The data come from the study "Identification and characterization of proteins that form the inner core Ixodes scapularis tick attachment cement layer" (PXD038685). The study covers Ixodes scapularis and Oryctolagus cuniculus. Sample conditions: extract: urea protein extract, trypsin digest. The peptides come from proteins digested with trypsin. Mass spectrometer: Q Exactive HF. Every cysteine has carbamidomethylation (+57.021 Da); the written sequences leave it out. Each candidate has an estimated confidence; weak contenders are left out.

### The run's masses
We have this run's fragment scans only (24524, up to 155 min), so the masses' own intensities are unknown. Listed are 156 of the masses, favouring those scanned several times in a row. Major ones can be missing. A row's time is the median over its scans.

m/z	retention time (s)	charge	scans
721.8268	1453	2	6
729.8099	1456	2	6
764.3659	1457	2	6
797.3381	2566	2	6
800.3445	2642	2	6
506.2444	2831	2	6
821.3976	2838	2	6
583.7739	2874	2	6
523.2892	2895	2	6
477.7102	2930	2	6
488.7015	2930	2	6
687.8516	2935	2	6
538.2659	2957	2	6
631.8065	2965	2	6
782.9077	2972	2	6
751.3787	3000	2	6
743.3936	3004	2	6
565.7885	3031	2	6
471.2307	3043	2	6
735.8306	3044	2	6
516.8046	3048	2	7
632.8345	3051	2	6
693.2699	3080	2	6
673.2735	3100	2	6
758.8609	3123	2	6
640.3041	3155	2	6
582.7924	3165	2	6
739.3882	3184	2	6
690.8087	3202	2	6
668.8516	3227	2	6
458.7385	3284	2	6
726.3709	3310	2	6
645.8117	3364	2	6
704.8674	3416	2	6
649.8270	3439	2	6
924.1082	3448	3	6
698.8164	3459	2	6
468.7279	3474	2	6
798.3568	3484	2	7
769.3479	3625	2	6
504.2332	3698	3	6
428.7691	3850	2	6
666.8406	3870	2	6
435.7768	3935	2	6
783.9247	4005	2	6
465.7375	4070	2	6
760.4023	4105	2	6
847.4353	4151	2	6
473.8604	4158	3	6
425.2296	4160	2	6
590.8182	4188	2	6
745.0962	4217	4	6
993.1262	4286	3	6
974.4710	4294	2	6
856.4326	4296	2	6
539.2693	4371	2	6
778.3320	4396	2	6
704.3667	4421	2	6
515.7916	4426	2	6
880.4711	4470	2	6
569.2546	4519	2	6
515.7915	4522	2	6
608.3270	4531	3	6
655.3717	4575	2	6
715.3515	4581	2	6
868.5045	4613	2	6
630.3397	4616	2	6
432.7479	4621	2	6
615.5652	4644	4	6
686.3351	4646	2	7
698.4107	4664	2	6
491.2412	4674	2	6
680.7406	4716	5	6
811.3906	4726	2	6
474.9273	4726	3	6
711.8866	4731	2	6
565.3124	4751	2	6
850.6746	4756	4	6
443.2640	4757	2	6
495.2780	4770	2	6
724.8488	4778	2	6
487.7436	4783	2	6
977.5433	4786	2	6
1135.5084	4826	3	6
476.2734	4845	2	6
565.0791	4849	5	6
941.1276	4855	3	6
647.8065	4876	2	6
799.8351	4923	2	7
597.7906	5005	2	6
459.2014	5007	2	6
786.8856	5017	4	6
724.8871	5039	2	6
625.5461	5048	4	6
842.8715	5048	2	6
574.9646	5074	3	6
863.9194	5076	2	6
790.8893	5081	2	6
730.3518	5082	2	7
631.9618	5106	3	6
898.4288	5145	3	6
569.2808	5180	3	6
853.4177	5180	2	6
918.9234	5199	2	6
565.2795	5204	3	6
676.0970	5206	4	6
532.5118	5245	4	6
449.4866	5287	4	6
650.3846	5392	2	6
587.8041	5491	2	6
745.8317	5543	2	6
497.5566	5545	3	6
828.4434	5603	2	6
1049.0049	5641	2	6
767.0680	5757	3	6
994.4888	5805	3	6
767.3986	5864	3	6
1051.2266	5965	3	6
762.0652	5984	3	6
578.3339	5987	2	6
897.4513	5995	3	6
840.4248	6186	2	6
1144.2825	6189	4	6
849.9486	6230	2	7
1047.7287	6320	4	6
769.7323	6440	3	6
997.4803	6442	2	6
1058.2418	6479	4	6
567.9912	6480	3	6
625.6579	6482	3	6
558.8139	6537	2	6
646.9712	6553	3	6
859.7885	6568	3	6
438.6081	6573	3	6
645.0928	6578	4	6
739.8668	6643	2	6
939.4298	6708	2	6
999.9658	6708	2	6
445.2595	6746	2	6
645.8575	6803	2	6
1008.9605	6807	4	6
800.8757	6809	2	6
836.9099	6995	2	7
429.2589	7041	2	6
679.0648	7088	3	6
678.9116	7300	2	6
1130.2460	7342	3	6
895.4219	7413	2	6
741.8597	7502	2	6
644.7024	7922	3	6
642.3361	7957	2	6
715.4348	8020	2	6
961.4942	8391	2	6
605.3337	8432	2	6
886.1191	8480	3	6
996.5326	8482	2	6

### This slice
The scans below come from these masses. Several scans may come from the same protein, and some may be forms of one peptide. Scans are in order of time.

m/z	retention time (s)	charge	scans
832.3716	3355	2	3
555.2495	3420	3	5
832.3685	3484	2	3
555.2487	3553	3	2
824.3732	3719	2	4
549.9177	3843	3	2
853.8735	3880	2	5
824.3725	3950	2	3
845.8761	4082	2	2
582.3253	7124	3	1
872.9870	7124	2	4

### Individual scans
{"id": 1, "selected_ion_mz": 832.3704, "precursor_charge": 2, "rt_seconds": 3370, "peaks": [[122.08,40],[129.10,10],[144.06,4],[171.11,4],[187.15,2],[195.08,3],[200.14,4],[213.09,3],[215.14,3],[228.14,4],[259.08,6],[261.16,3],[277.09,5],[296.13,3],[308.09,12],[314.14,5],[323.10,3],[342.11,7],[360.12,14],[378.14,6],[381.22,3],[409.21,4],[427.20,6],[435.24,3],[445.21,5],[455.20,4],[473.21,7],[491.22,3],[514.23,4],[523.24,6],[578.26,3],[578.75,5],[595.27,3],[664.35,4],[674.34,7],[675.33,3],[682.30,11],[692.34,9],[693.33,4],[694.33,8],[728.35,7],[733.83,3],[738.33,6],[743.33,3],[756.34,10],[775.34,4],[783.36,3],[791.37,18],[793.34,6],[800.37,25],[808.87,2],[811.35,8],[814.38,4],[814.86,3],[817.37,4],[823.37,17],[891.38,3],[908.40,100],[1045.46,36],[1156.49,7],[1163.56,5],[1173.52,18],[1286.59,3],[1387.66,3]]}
Ranking:
1. EM(ox)TIQHPESCYRP, 0.99
Protein: Putative vitellogenin-1 (A0A4D5RGV6)
Peaks accounted for: y3+ = 435.24, y4+ = 595.27, y5+ = 682.30, y6+ = 811.35, y7+ = 908.40, y8+ = 1045.46, y8++ = 523.24, y9+ = 1173.52, y10+ = 1286.59, y11+ = 1387.66, y11++ = 694.33, b2+ = 277.09, b3+ = 378.14, b4+ = 491.22, b6+ = 756.34, b7++ = 427.20, y6-H2O+ = 793.34, y7-NH3+ = 891.38, y8-H2O++ = 514.23, y9-NH3+ = 1156.49, y9-H2O++ = 578.26, y9-NH3++ = 578.75, b2-CH4SO+ = 213.09, b2-H2O+ = 259.08, b3-CH4SO+ = 314.14, b3-H2O+ = 360.12, b4-H2O+ = 473.21, b6-CH4SO+ = 692.34, b6-H2O+ = 738.33, a6+ = 728.35, prec-CH4SO++ = 800.37, prec-H2O++ = 823.37, int TI-CO = 187.15, int TI = 215.14

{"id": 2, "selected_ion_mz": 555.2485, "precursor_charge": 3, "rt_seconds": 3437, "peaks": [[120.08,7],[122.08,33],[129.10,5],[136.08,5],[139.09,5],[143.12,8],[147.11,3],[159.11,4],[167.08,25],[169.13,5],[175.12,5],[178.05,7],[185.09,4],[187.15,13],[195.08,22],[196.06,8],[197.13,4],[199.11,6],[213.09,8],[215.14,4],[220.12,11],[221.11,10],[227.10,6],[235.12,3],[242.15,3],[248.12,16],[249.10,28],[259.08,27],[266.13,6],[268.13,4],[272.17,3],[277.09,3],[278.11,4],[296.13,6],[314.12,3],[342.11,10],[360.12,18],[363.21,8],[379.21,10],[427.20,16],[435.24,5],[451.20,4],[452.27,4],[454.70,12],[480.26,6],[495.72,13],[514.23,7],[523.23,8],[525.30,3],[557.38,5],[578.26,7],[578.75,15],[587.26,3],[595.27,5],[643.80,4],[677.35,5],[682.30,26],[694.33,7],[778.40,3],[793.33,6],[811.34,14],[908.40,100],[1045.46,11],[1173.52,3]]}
Same neutral mass as scan 1, in a different charge state. Shared peaks include that scan's y4+, y5+, y6+, y7+, y8+, y8++, y9+ and y11++.
Ranking:
1. EM(ox)TIQHPESCYRP, 0.99
Protein: Putative vitellogenin-1 (A0A4D5RGV6)
Peaks accounted for: y2+ = 272.17, y3+ = 435.24, y4+ = 595.27, y5+ = 682.30, y6+ = 811.34, y7+ = 908.40, y7++ = 454.70, y8+ = 1045.46, y8++ = 523.23, y9+ = 1173.52, y9++ = 587.26, y10++ = 643.80, y11++ = 694.33, b2+ = 277.09, b7++ = 427.20, y6-H2O+ = 793.33, y8-H2O++ = 514.23, y9-H2O++ = 578.26, y9-NH3++ = 578.75, b2-CH4SO+ = 213.09, b2-H2O+ = 259.08, b3-H2O+ = 360.12, int TI-CO = 187.15, int TI-H2O = 197.13, int PE-CO = 199.11, int TI = 215.14, int PE = 227.10, int HP = 235.12, int IQ = 242.15, int QH = 266.13, int IQH = 379.21, int TIQH = 480.26, imm Y = 136.08

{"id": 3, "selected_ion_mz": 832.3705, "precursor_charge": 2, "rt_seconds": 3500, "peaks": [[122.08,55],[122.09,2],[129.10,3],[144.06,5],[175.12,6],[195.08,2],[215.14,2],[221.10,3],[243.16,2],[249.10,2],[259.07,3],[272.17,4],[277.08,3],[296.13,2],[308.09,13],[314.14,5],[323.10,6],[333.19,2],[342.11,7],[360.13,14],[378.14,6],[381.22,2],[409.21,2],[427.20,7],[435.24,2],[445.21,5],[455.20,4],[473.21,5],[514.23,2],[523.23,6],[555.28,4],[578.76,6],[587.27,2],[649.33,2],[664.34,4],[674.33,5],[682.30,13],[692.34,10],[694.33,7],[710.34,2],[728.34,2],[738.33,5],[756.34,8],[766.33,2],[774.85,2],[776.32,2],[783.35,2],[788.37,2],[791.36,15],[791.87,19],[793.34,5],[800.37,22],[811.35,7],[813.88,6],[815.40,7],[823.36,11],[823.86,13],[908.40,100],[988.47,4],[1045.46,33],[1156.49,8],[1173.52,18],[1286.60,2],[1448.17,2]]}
Same precursor as scan 1, but 2 min later. Shared peaks include that scan's y5+, y6+, y7+, y8+, y8++, y9+, y10+ and y11++.
Ranking:
1. EM(ox)TIQHPESCYRP, 0.99
Protein: Putative vitellogenin-1 (A0A4D5RGV6)
Peaks accounted for: y2+ = 272.17, y3+ = 435.24, y5+ = 682.30, y6+ = 811.35, y7+ = 908.40, y8+ = 1045.46, y8++ = 523.23, y9+ = 1173.52, y9++ = 587.27, y10+ = 1286.60, y11++ = 694.33, b2+ = 277.08, b3+ = 378.14, b6+ = 756.34, b7++ = 427.20, b12++ = 774.85, y6-H2O+ = 793.34, y8-H2O++ = 514.23, y9-NH3+ = 1156.49, y9-NH3++ = 578.76, b2-H2O+ = 259.07, b3-CH4SO+ = 314.14, b3-H2O+ = 360.13, b4-H2O+ = 473.21, b5-CH4SO+ = 555.28, b6-CH4SO+ = 692.34, b6-H2O+ = 738.33, b12-NH3++ = 766.33, a6+ = 728.34, prec-CH4SO++ = 800.37, prec-H2O++ = 823.36, prec-NH3++ = 823.86, int TI = 215.14

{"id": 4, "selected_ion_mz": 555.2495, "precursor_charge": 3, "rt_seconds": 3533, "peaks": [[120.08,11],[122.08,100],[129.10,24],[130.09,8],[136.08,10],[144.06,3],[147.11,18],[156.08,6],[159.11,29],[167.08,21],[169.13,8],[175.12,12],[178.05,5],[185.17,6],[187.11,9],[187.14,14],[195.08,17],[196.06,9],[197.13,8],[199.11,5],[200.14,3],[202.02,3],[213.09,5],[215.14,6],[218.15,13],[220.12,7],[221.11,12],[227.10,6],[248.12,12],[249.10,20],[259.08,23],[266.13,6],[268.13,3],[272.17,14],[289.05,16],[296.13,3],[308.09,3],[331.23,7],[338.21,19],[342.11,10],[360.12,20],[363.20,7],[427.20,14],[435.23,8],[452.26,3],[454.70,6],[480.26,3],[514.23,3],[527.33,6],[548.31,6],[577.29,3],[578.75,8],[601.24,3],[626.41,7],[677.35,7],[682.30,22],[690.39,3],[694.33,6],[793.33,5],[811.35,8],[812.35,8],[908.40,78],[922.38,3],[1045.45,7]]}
The same neutral mass as scan 3, in a different charge state. The peaks in common include that scan's b7++, y2+, y3+, y5+, y6+, y7+, y8+ and y11++.
Ranking:
1. EM(ox)TIQHPESCYRP, 0.99
Protein: Putative vitellogenin-1 (A0A4D5RGV6)
Peaks accounted for: y2+ = 272.17, y3+ = 435.23, y5+ = 682.30, y6+ = 811.35, y7+ = 908.40, y7++ = 454.70, y8+ = 1045.45, y11++ = 694.33, b7++ = 427.20, y6-H2O+ = 793.33, y8-H2O++ = 514.23, y9-NH3++ = 578.75, b2-CH4SO+ = 213.09, b2-H2O+ = 259.08, b3-H2O+ = 360.12, int TIQH = 480.26, imm Y = 136.08, y6+ 13C = 812.35

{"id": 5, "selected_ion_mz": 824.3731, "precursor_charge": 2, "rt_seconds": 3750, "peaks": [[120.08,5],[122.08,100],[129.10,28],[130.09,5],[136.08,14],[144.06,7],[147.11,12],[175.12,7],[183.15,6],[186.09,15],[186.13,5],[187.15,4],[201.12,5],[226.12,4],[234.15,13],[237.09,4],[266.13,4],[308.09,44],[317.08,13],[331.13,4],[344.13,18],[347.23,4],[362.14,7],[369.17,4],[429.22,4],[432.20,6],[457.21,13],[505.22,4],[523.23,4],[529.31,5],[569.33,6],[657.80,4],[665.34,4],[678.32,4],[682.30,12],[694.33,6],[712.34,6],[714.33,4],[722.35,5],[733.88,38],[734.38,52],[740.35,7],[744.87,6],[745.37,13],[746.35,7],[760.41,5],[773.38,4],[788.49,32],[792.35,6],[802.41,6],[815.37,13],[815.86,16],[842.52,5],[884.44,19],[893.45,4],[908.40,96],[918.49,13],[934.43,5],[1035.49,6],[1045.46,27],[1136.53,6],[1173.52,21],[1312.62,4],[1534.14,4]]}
Relative to scan 2, the neutral mass is about 15.99 Da lighter. Recurring here: scan 2's y5+, y7+, y8+, y8++, y9+ and y11++.
Ranking:
1. EMTIQHPESCYRP, 0.99
Protein: Putative vitellogenin-1 (A0A4D5RGV6)
Peaks accounted for: y5+ = 682.30, y7+ = 908.40, y8+ = 1045.46, y8++ = 523.23, y9+ = 1173.52, y11++ = 694.33, b3+ = 362.14, b6+ = 740.35, b3-H2O+ = 344.13, b4-H2O+ = 457.21, b6-H2O+ = 722.35, prec-H2O++ = 815.37, prec-NH3++ = 815.86, imm Y = 136.08

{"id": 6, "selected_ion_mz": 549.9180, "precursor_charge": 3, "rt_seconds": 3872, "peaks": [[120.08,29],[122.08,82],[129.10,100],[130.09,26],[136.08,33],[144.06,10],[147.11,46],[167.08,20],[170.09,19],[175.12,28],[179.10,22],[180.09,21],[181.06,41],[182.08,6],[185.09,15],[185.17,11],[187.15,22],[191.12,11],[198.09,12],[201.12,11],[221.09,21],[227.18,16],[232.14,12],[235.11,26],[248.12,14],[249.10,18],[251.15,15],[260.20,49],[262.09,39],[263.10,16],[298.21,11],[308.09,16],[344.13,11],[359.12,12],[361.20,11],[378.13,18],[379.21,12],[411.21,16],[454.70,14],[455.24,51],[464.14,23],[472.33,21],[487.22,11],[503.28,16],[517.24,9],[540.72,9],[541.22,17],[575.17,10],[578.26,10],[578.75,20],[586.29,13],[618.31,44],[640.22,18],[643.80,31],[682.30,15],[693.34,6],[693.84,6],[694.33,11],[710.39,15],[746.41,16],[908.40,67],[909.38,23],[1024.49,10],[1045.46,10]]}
The same neutral mass as scan 5, in a different charge state, but 2 min later. The peaks in common include that scan's y5+, y7+, y8+ and y11++.
Ranking:
1. EMTIQHPESCYRP, 0.90
2. NM(ox)VDFDYKDNEIK selected as M+1, 0.05
The evidence is split between these peptides.
Protein: Putative vitellogenin-1 (A0A4D5RGV6)
Fragments explained for the first candidate: y5+ = 682.30, y7+ = 908.40, y7++ = 454.70, y8+ = 1045.46, y10++ = 643.80, y11++ = 694.33, y9-H2O++ = 578.26, y9-NH3++ = 578.75, b3-H2O+ = 344.13, imm Y = 136.08

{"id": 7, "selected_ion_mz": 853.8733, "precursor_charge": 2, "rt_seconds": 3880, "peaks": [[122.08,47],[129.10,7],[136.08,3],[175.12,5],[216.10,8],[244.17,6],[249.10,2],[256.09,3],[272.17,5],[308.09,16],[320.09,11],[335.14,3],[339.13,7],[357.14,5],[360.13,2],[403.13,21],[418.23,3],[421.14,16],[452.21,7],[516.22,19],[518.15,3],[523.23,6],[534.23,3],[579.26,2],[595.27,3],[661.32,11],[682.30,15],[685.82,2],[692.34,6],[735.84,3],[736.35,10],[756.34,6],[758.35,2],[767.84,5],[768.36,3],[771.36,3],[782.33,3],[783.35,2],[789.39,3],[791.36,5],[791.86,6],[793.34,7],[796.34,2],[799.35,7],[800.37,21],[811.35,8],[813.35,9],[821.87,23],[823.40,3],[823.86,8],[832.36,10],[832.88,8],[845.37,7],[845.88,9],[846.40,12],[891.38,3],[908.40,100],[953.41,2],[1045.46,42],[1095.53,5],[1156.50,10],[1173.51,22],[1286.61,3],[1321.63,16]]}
Relative to scan 4, the neutral mass is about 43.01 Da heavier. The peaks in common include that scan's y2+, y5+, y6+, y7+ and y8+.
Ranking:
1. (carb)-EM(ox)TIQHPESCYRP, 0.90
Protein: Putative vitellogenin-1 (A0A4D5RGV6)
Peaks accounted for: y2+ = 272.17, y4+ = 595.27, y5+ = 682.30, y6+ = 811.35, y7+ = 908.40, y8+ = 1045.46, y8++ = 523.23, y9+ = 1173.51, y10+ = 1286.61, b2+ = 320.09, b3+ = 421.14, b4+ = 534.23, b6+ = 799.35, b12++ = 796.34, y6-H2O+ = 793.34, y7-NH3+ = 891.38, y9-NH3+ = 1156.50, y11-NH3++ = 685.82, b2-CH4SO+ = 256.09, b3-CH4SO+ = 357.14, b3-H2O+ = 403.13, b4-H2O+ = 516.22, b6-NH3+ = 782.33, prec-CH4SO++ = 821.87, prec-NH3++ = 845.37, imm Y = 136.08

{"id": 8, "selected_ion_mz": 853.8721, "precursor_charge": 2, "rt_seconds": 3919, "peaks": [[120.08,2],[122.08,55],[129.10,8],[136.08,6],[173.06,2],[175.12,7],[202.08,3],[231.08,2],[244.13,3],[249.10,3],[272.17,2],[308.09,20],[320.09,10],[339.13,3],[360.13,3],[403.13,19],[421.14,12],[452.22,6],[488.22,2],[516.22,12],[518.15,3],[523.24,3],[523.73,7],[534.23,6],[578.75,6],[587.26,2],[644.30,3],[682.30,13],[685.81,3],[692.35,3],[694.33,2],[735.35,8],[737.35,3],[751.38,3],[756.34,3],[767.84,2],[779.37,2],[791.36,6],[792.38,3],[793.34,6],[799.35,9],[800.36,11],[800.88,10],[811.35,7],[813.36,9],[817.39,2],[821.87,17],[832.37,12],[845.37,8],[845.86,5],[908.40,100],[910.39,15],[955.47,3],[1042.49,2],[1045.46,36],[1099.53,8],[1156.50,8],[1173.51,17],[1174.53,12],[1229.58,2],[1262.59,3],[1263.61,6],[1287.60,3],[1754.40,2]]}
Same precursor as scan 7. Shared peaks include that scan's b6+, y2+, y5+, y6+, y7+, y8+, y8++ and y9+.
Ranking:
1. (carb)-EM(ox)TIQHPESCYRP, 0.90
Protein: Putative vitellogenin-1 (A0A4D5RGV6)
Peaks accounted for: y2+ = 272.17, y5+ = 682.30, y6+ = 811.35, y7+ = 908.40, y8+ = 1045.46, y8++ = 523.24, y9+ = 1173.51, y9++ = 587.26, y11++ = 694.33, y12++ = 767.84, b1+ = 173.06, b2+ = 320.09, b3+ = 421.14, b4+ = 534.23, b6+ = 799.35, y6-H2O+ = 793.34, y9-NH3+ = 1156.50, y9-NH3++ = 578.75, y11-NH3++ = 685.81, b3-H2O+ = 403.13, b4-H2O+ = 516.22, b6-CH4SO+ = 735.35, prec-CH4SO++ = 821.87, prec-NH3++ = 845.37, imm Y = 136.08

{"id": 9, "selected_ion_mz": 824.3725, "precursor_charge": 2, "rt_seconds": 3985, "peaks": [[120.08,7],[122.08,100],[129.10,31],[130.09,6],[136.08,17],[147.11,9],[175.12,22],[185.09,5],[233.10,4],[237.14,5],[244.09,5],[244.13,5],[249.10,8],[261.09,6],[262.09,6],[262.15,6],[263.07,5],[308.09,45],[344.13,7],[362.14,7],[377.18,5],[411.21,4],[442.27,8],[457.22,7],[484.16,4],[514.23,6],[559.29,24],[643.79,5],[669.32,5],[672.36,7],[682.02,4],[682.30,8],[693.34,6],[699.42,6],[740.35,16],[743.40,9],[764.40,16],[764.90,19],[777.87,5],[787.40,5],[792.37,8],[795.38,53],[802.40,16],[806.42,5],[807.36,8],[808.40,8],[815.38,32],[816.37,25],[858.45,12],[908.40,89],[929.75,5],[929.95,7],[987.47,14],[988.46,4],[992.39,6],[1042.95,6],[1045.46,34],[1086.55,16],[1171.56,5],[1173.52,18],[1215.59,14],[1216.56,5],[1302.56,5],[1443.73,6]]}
Same precursor as scan 5, but 4 min later. Recurring here: that scan's b3+, b6+, y5+, y7+, y8+ and y9+.
Ranking:
1. EMTIQHPESCYRP, 0.99
Protein: Putative vitellogenin-1 (A0A4D5RGV6)
Peaks accounted for: y5+ = 682.30, y7+ = 908.40, y8+ = 1045.46, y9+ = 1173.52, y10++ = 643.79, b2+ = 261.09, b3+ = 362.14, b6+ = 740.35, y8-H2O++ = 514.23, b3-H2O+ = 344.13, b4-H2O+ = 457.22, a2+ = 233.10, imm Y = 136.08

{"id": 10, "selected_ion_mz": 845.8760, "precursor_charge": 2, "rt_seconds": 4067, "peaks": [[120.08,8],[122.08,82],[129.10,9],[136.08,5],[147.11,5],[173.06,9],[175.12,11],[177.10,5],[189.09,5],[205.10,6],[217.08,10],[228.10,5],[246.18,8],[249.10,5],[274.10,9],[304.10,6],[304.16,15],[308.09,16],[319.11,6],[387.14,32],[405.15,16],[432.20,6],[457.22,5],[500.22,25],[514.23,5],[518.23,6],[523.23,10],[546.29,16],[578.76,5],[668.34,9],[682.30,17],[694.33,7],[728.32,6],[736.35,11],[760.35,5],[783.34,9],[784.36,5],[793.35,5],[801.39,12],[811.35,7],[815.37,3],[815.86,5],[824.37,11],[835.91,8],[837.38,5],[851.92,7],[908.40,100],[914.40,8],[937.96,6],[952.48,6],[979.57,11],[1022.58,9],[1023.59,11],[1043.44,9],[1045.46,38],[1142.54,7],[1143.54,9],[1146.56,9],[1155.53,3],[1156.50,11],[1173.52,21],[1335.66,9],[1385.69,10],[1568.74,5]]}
Relative to scan 8, the neutral mass is about 15.99 Da lighter. Recurring here: scan 8's b1+, y5+, y6+, y7+, y8+, y8++, y9+ and y11++. Moved by the same mass: that scan's b2+ to 304.10, b3+ to 405.15, b4+ to 518.23.
Ranking:
1. (carb)-EMTIQHPESCYRP, 0.90
Protein: Putative vitellogenin-1 (A0A4D5RGV6)
Peaks accounted for: y5+ = 682.30, y6+ = 811.35, y7+ = 908.40, y8+ = 1045.46, y8++ = 523.23, y9+ = 1173.52, y11++ = 694.33, b1+ = 173.06, b2+ = 304.10, b3+ = 405.15, b4+ = 518.23, y8-H2O++ = 514.23, y9-NH3+ = 1156.50, y9-NH3++ = 578.76, b3-H2O+ = 387.14, b4-H2O+ = 500.22, b7-NH3++ = 432.20, int ES-CO = 189.09, int ES = 217.08, imm Y = 136.08

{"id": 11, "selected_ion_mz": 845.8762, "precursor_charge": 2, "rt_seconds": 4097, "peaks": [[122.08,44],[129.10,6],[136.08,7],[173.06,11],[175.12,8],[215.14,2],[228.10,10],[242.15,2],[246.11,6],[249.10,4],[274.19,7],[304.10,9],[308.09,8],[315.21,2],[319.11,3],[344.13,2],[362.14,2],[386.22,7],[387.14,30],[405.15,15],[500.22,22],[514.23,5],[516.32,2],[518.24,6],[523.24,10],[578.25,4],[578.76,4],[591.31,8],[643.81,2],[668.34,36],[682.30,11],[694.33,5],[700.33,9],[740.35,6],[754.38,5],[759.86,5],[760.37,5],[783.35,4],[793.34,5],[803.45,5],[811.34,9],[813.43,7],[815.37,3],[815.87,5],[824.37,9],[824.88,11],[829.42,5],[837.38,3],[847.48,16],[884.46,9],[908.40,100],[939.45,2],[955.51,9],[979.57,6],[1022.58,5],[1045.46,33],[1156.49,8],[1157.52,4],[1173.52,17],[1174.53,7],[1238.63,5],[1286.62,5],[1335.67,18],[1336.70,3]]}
The same precursor as scan 10. Recurring here: scan 10's b4+, y5+, y6+, y7+, y8+, y8++, y9+ and y11++.
Ranking:
1. (carb)-EMTIQHPESCYRP, 0.90
Protein: Putative vitellogenin-1 (A0A4D5RGV6)
Peaks accounted for: y5+ = 682.30, y6+ = 811.34, y7+ = 908.40, y8+ = 1045.46, y8++ = 523.24, y9+ = 1173.52, y10+ = 1286.62, y10++ = 643.81, y11++ = 694.33, y12++ = 759.86, b1+ = 173.06, b2+ = 304.10, b3+ = 405.15, b4+ = 518.24, b6+ = 783.35, y6-H2O+ = 793.34, y8-H2O++ = 514.23, y9-NH3+ = 1156.49, y9-H2O++ = 578.25, y9-NH3++ = 578.76, b3-H2O+ = 387.14, b4-H2O+ = 500.22, prec-NH3++ = 837.38, int TI = 215.14, int IQ = 242.15, imm Y = 136.08

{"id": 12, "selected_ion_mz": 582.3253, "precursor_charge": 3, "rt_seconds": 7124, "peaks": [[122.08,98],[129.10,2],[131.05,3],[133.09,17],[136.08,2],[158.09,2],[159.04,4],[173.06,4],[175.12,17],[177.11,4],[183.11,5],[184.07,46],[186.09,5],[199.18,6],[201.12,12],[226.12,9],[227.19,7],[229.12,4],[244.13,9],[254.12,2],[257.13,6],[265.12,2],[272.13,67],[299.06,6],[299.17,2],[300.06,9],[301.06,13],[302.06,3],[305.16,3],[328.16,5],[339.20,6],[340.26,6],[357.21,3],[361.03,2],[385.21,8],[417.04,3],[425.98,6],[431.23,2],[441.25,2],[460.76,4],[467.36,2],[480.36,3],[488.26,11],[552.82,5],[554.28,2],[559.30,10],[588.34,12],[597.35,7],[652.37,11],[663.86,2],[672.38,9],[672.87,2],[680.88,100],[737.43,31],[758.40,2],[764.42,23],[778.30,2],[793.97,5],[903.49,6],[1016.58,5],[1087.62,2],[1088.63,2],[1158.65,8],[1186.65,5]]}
Ranking:
1. (carb)-DLLGQAAIRPLTMFR, 0.85
Protein: Putative vitellogenin-1 (A0A4D5RGV6)
Peaks accounted for: y1+ = 175.12, y4+ = 554.28, y6+ = 764.42, y7++ = 460.76, y9++ = 552.82, y10++ = 588.34, y11++ = 652.37, y12++ = 680.88, y13++ = 737.43, y14++ = 793.97, b1+ = 159.04, b2+ = 272.13, b3+ = 385.21, y1-NH3+ = 158.09, y2-NH3+ = 305.16, y7-NH3+ = 903.49, y8-NH3+ = 1016.58, y9-NH3+ = 1087.62, y10-NH3+ = 1158.65, b2-H2O+ = 254.12, a1+ = 131.05, a2+ = 244.13, a3+ = 357.21, int GQ = 186.09, int GQA = 257.13, int LGQ = 299.17, int GQAA = 328.16

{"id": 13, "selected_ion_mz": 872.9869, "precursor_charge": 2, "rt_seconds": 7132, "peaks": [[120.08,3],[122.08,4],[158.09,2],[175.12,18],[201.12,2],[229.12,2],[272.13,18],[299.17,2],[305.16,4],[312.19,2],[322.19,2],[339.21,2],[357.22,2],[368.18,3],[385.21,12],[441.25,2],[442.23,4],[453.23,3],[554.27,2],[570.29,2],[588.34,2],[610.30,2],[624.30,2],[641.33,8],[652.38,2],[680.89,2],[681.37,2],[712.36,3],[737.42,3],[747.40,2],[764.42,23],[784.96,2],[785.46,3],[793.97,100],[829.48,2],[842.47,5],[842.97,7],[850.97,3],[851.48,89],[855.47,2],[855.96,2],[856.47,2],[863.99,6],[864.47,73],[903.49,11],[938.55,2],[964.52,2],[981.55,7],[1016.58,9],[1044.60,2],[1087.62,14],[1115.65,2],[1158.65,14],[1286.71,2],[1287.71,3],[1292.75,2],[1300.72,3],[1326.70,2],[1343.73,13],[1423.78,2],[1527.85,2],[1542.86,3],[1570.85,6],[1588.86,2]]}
The same neutral mass as scan 12, at another charge and at about the same time. The peaks in common include scan 12's b3+, y1+, y6+, y10++, y11++, y12++, y13++ and y14++.
Ranking:
1. (carb)-DLLGQAAIRPLTMFR, 0.85
Protein: Putative vitellogenin-1 (A0A4D5RGV6)
Peaks accounted for: y1+ = 175.12, y2+ = 322.19, y3+ = 453.23, y6+ = 764.42, y10++ = 588.34, y11++ = 652.38, y12++ = 680.89, y13++ = 737.42, y14++ = 793.97, b2+ = 272.13, b3+ = 385.21, b4+ = 442.23, b5+ = 570.29, b6+ = 641.33, b7+ = 712.36, b9+ = 981.55, b12+ = 1292.75, b13+ = 1423.78, b14+ = 1570.85, y1-NH3+ = 158.09, y2-NH3+ = 305.16, y6-NH3+ = 747.40, y7-NH3+ = 903.49, y8-NH3+ = 1016.58, y9-NH3+ = 1087.62, y10-NH3+ = 1158.65, y11-NH3+ = 1286.71, y12-NH3+ = 1343.73, y14-H2O++ = 784.96, y14-NH3++ = 785.46, b6-NH3+ = 624.30, b9-NH3+ = 964.52, a3+ = 357.22, a14+ = 1542.86, prec-H2O++ = 863.99, prec-NH3++ = 864.47, int LGQ = 299.17, int PLT = 312.19, imm F = 120.08, y11-NH3+ 13C = 1287.71

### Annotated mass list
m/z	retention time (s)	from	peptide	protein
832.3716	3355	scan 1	EM(ox)TIQHPESCYRP	Putative vitellogenin-1 (A0A4D5RGV6)
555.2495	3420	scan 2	EM(ox)TIQHPESCYRP	Putative vitellogenin-1 (A0A4D5RGV6)
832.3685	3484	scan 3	EM(ox)TIQHPESCYRP	Putative vitellogenin-1 (A0A4D5RGV6)
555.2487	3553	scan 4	EM(ox)TIQHPESCYRP	Putative vitellogenin-1 (A0A4D5RGV6)
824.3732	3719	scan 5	EMTIQHPESCYRP	Putative vitellogenin-1 (A0A4D5RGV6)
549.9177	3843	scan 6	EMTIQHPESCYRP	Putative vitellogenin-1 (A0A4D5RGV6)
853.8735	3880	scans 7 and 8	(carb)-EM(ox)TIQHPESCYRP	Putative vitellogenin-1 (A0A4D5RGV6)
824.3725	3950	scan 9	EMTIQHPESCYRP	Putative vitellogenin-1 (A0A4D5RGV6)
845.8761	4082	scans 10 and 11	(carb)-EMTIQHPESCYRP	Putative vitellogenin-1 (A0A4D5RGV6)
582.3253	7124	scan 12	(carb)-DLLGQAAIRPLTMFR	Putative vitellogenin-1 (A0A4D5RGV6)
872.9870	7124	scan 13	(carb)-DLLGQAAIRPLTMFR	Putative vitellogenin-1 (A0A4D5RGV6)

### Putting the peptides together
- Scans 1, 2, 3, 4, 5, 6, 7, 8, 9, 10, 11, 12 and 13: 2 peptides of Putative vitellogenin-1 (A0A4D5RGV6). These scans cover residues 1660-1674 and 1681-1693 of its 1693 residues.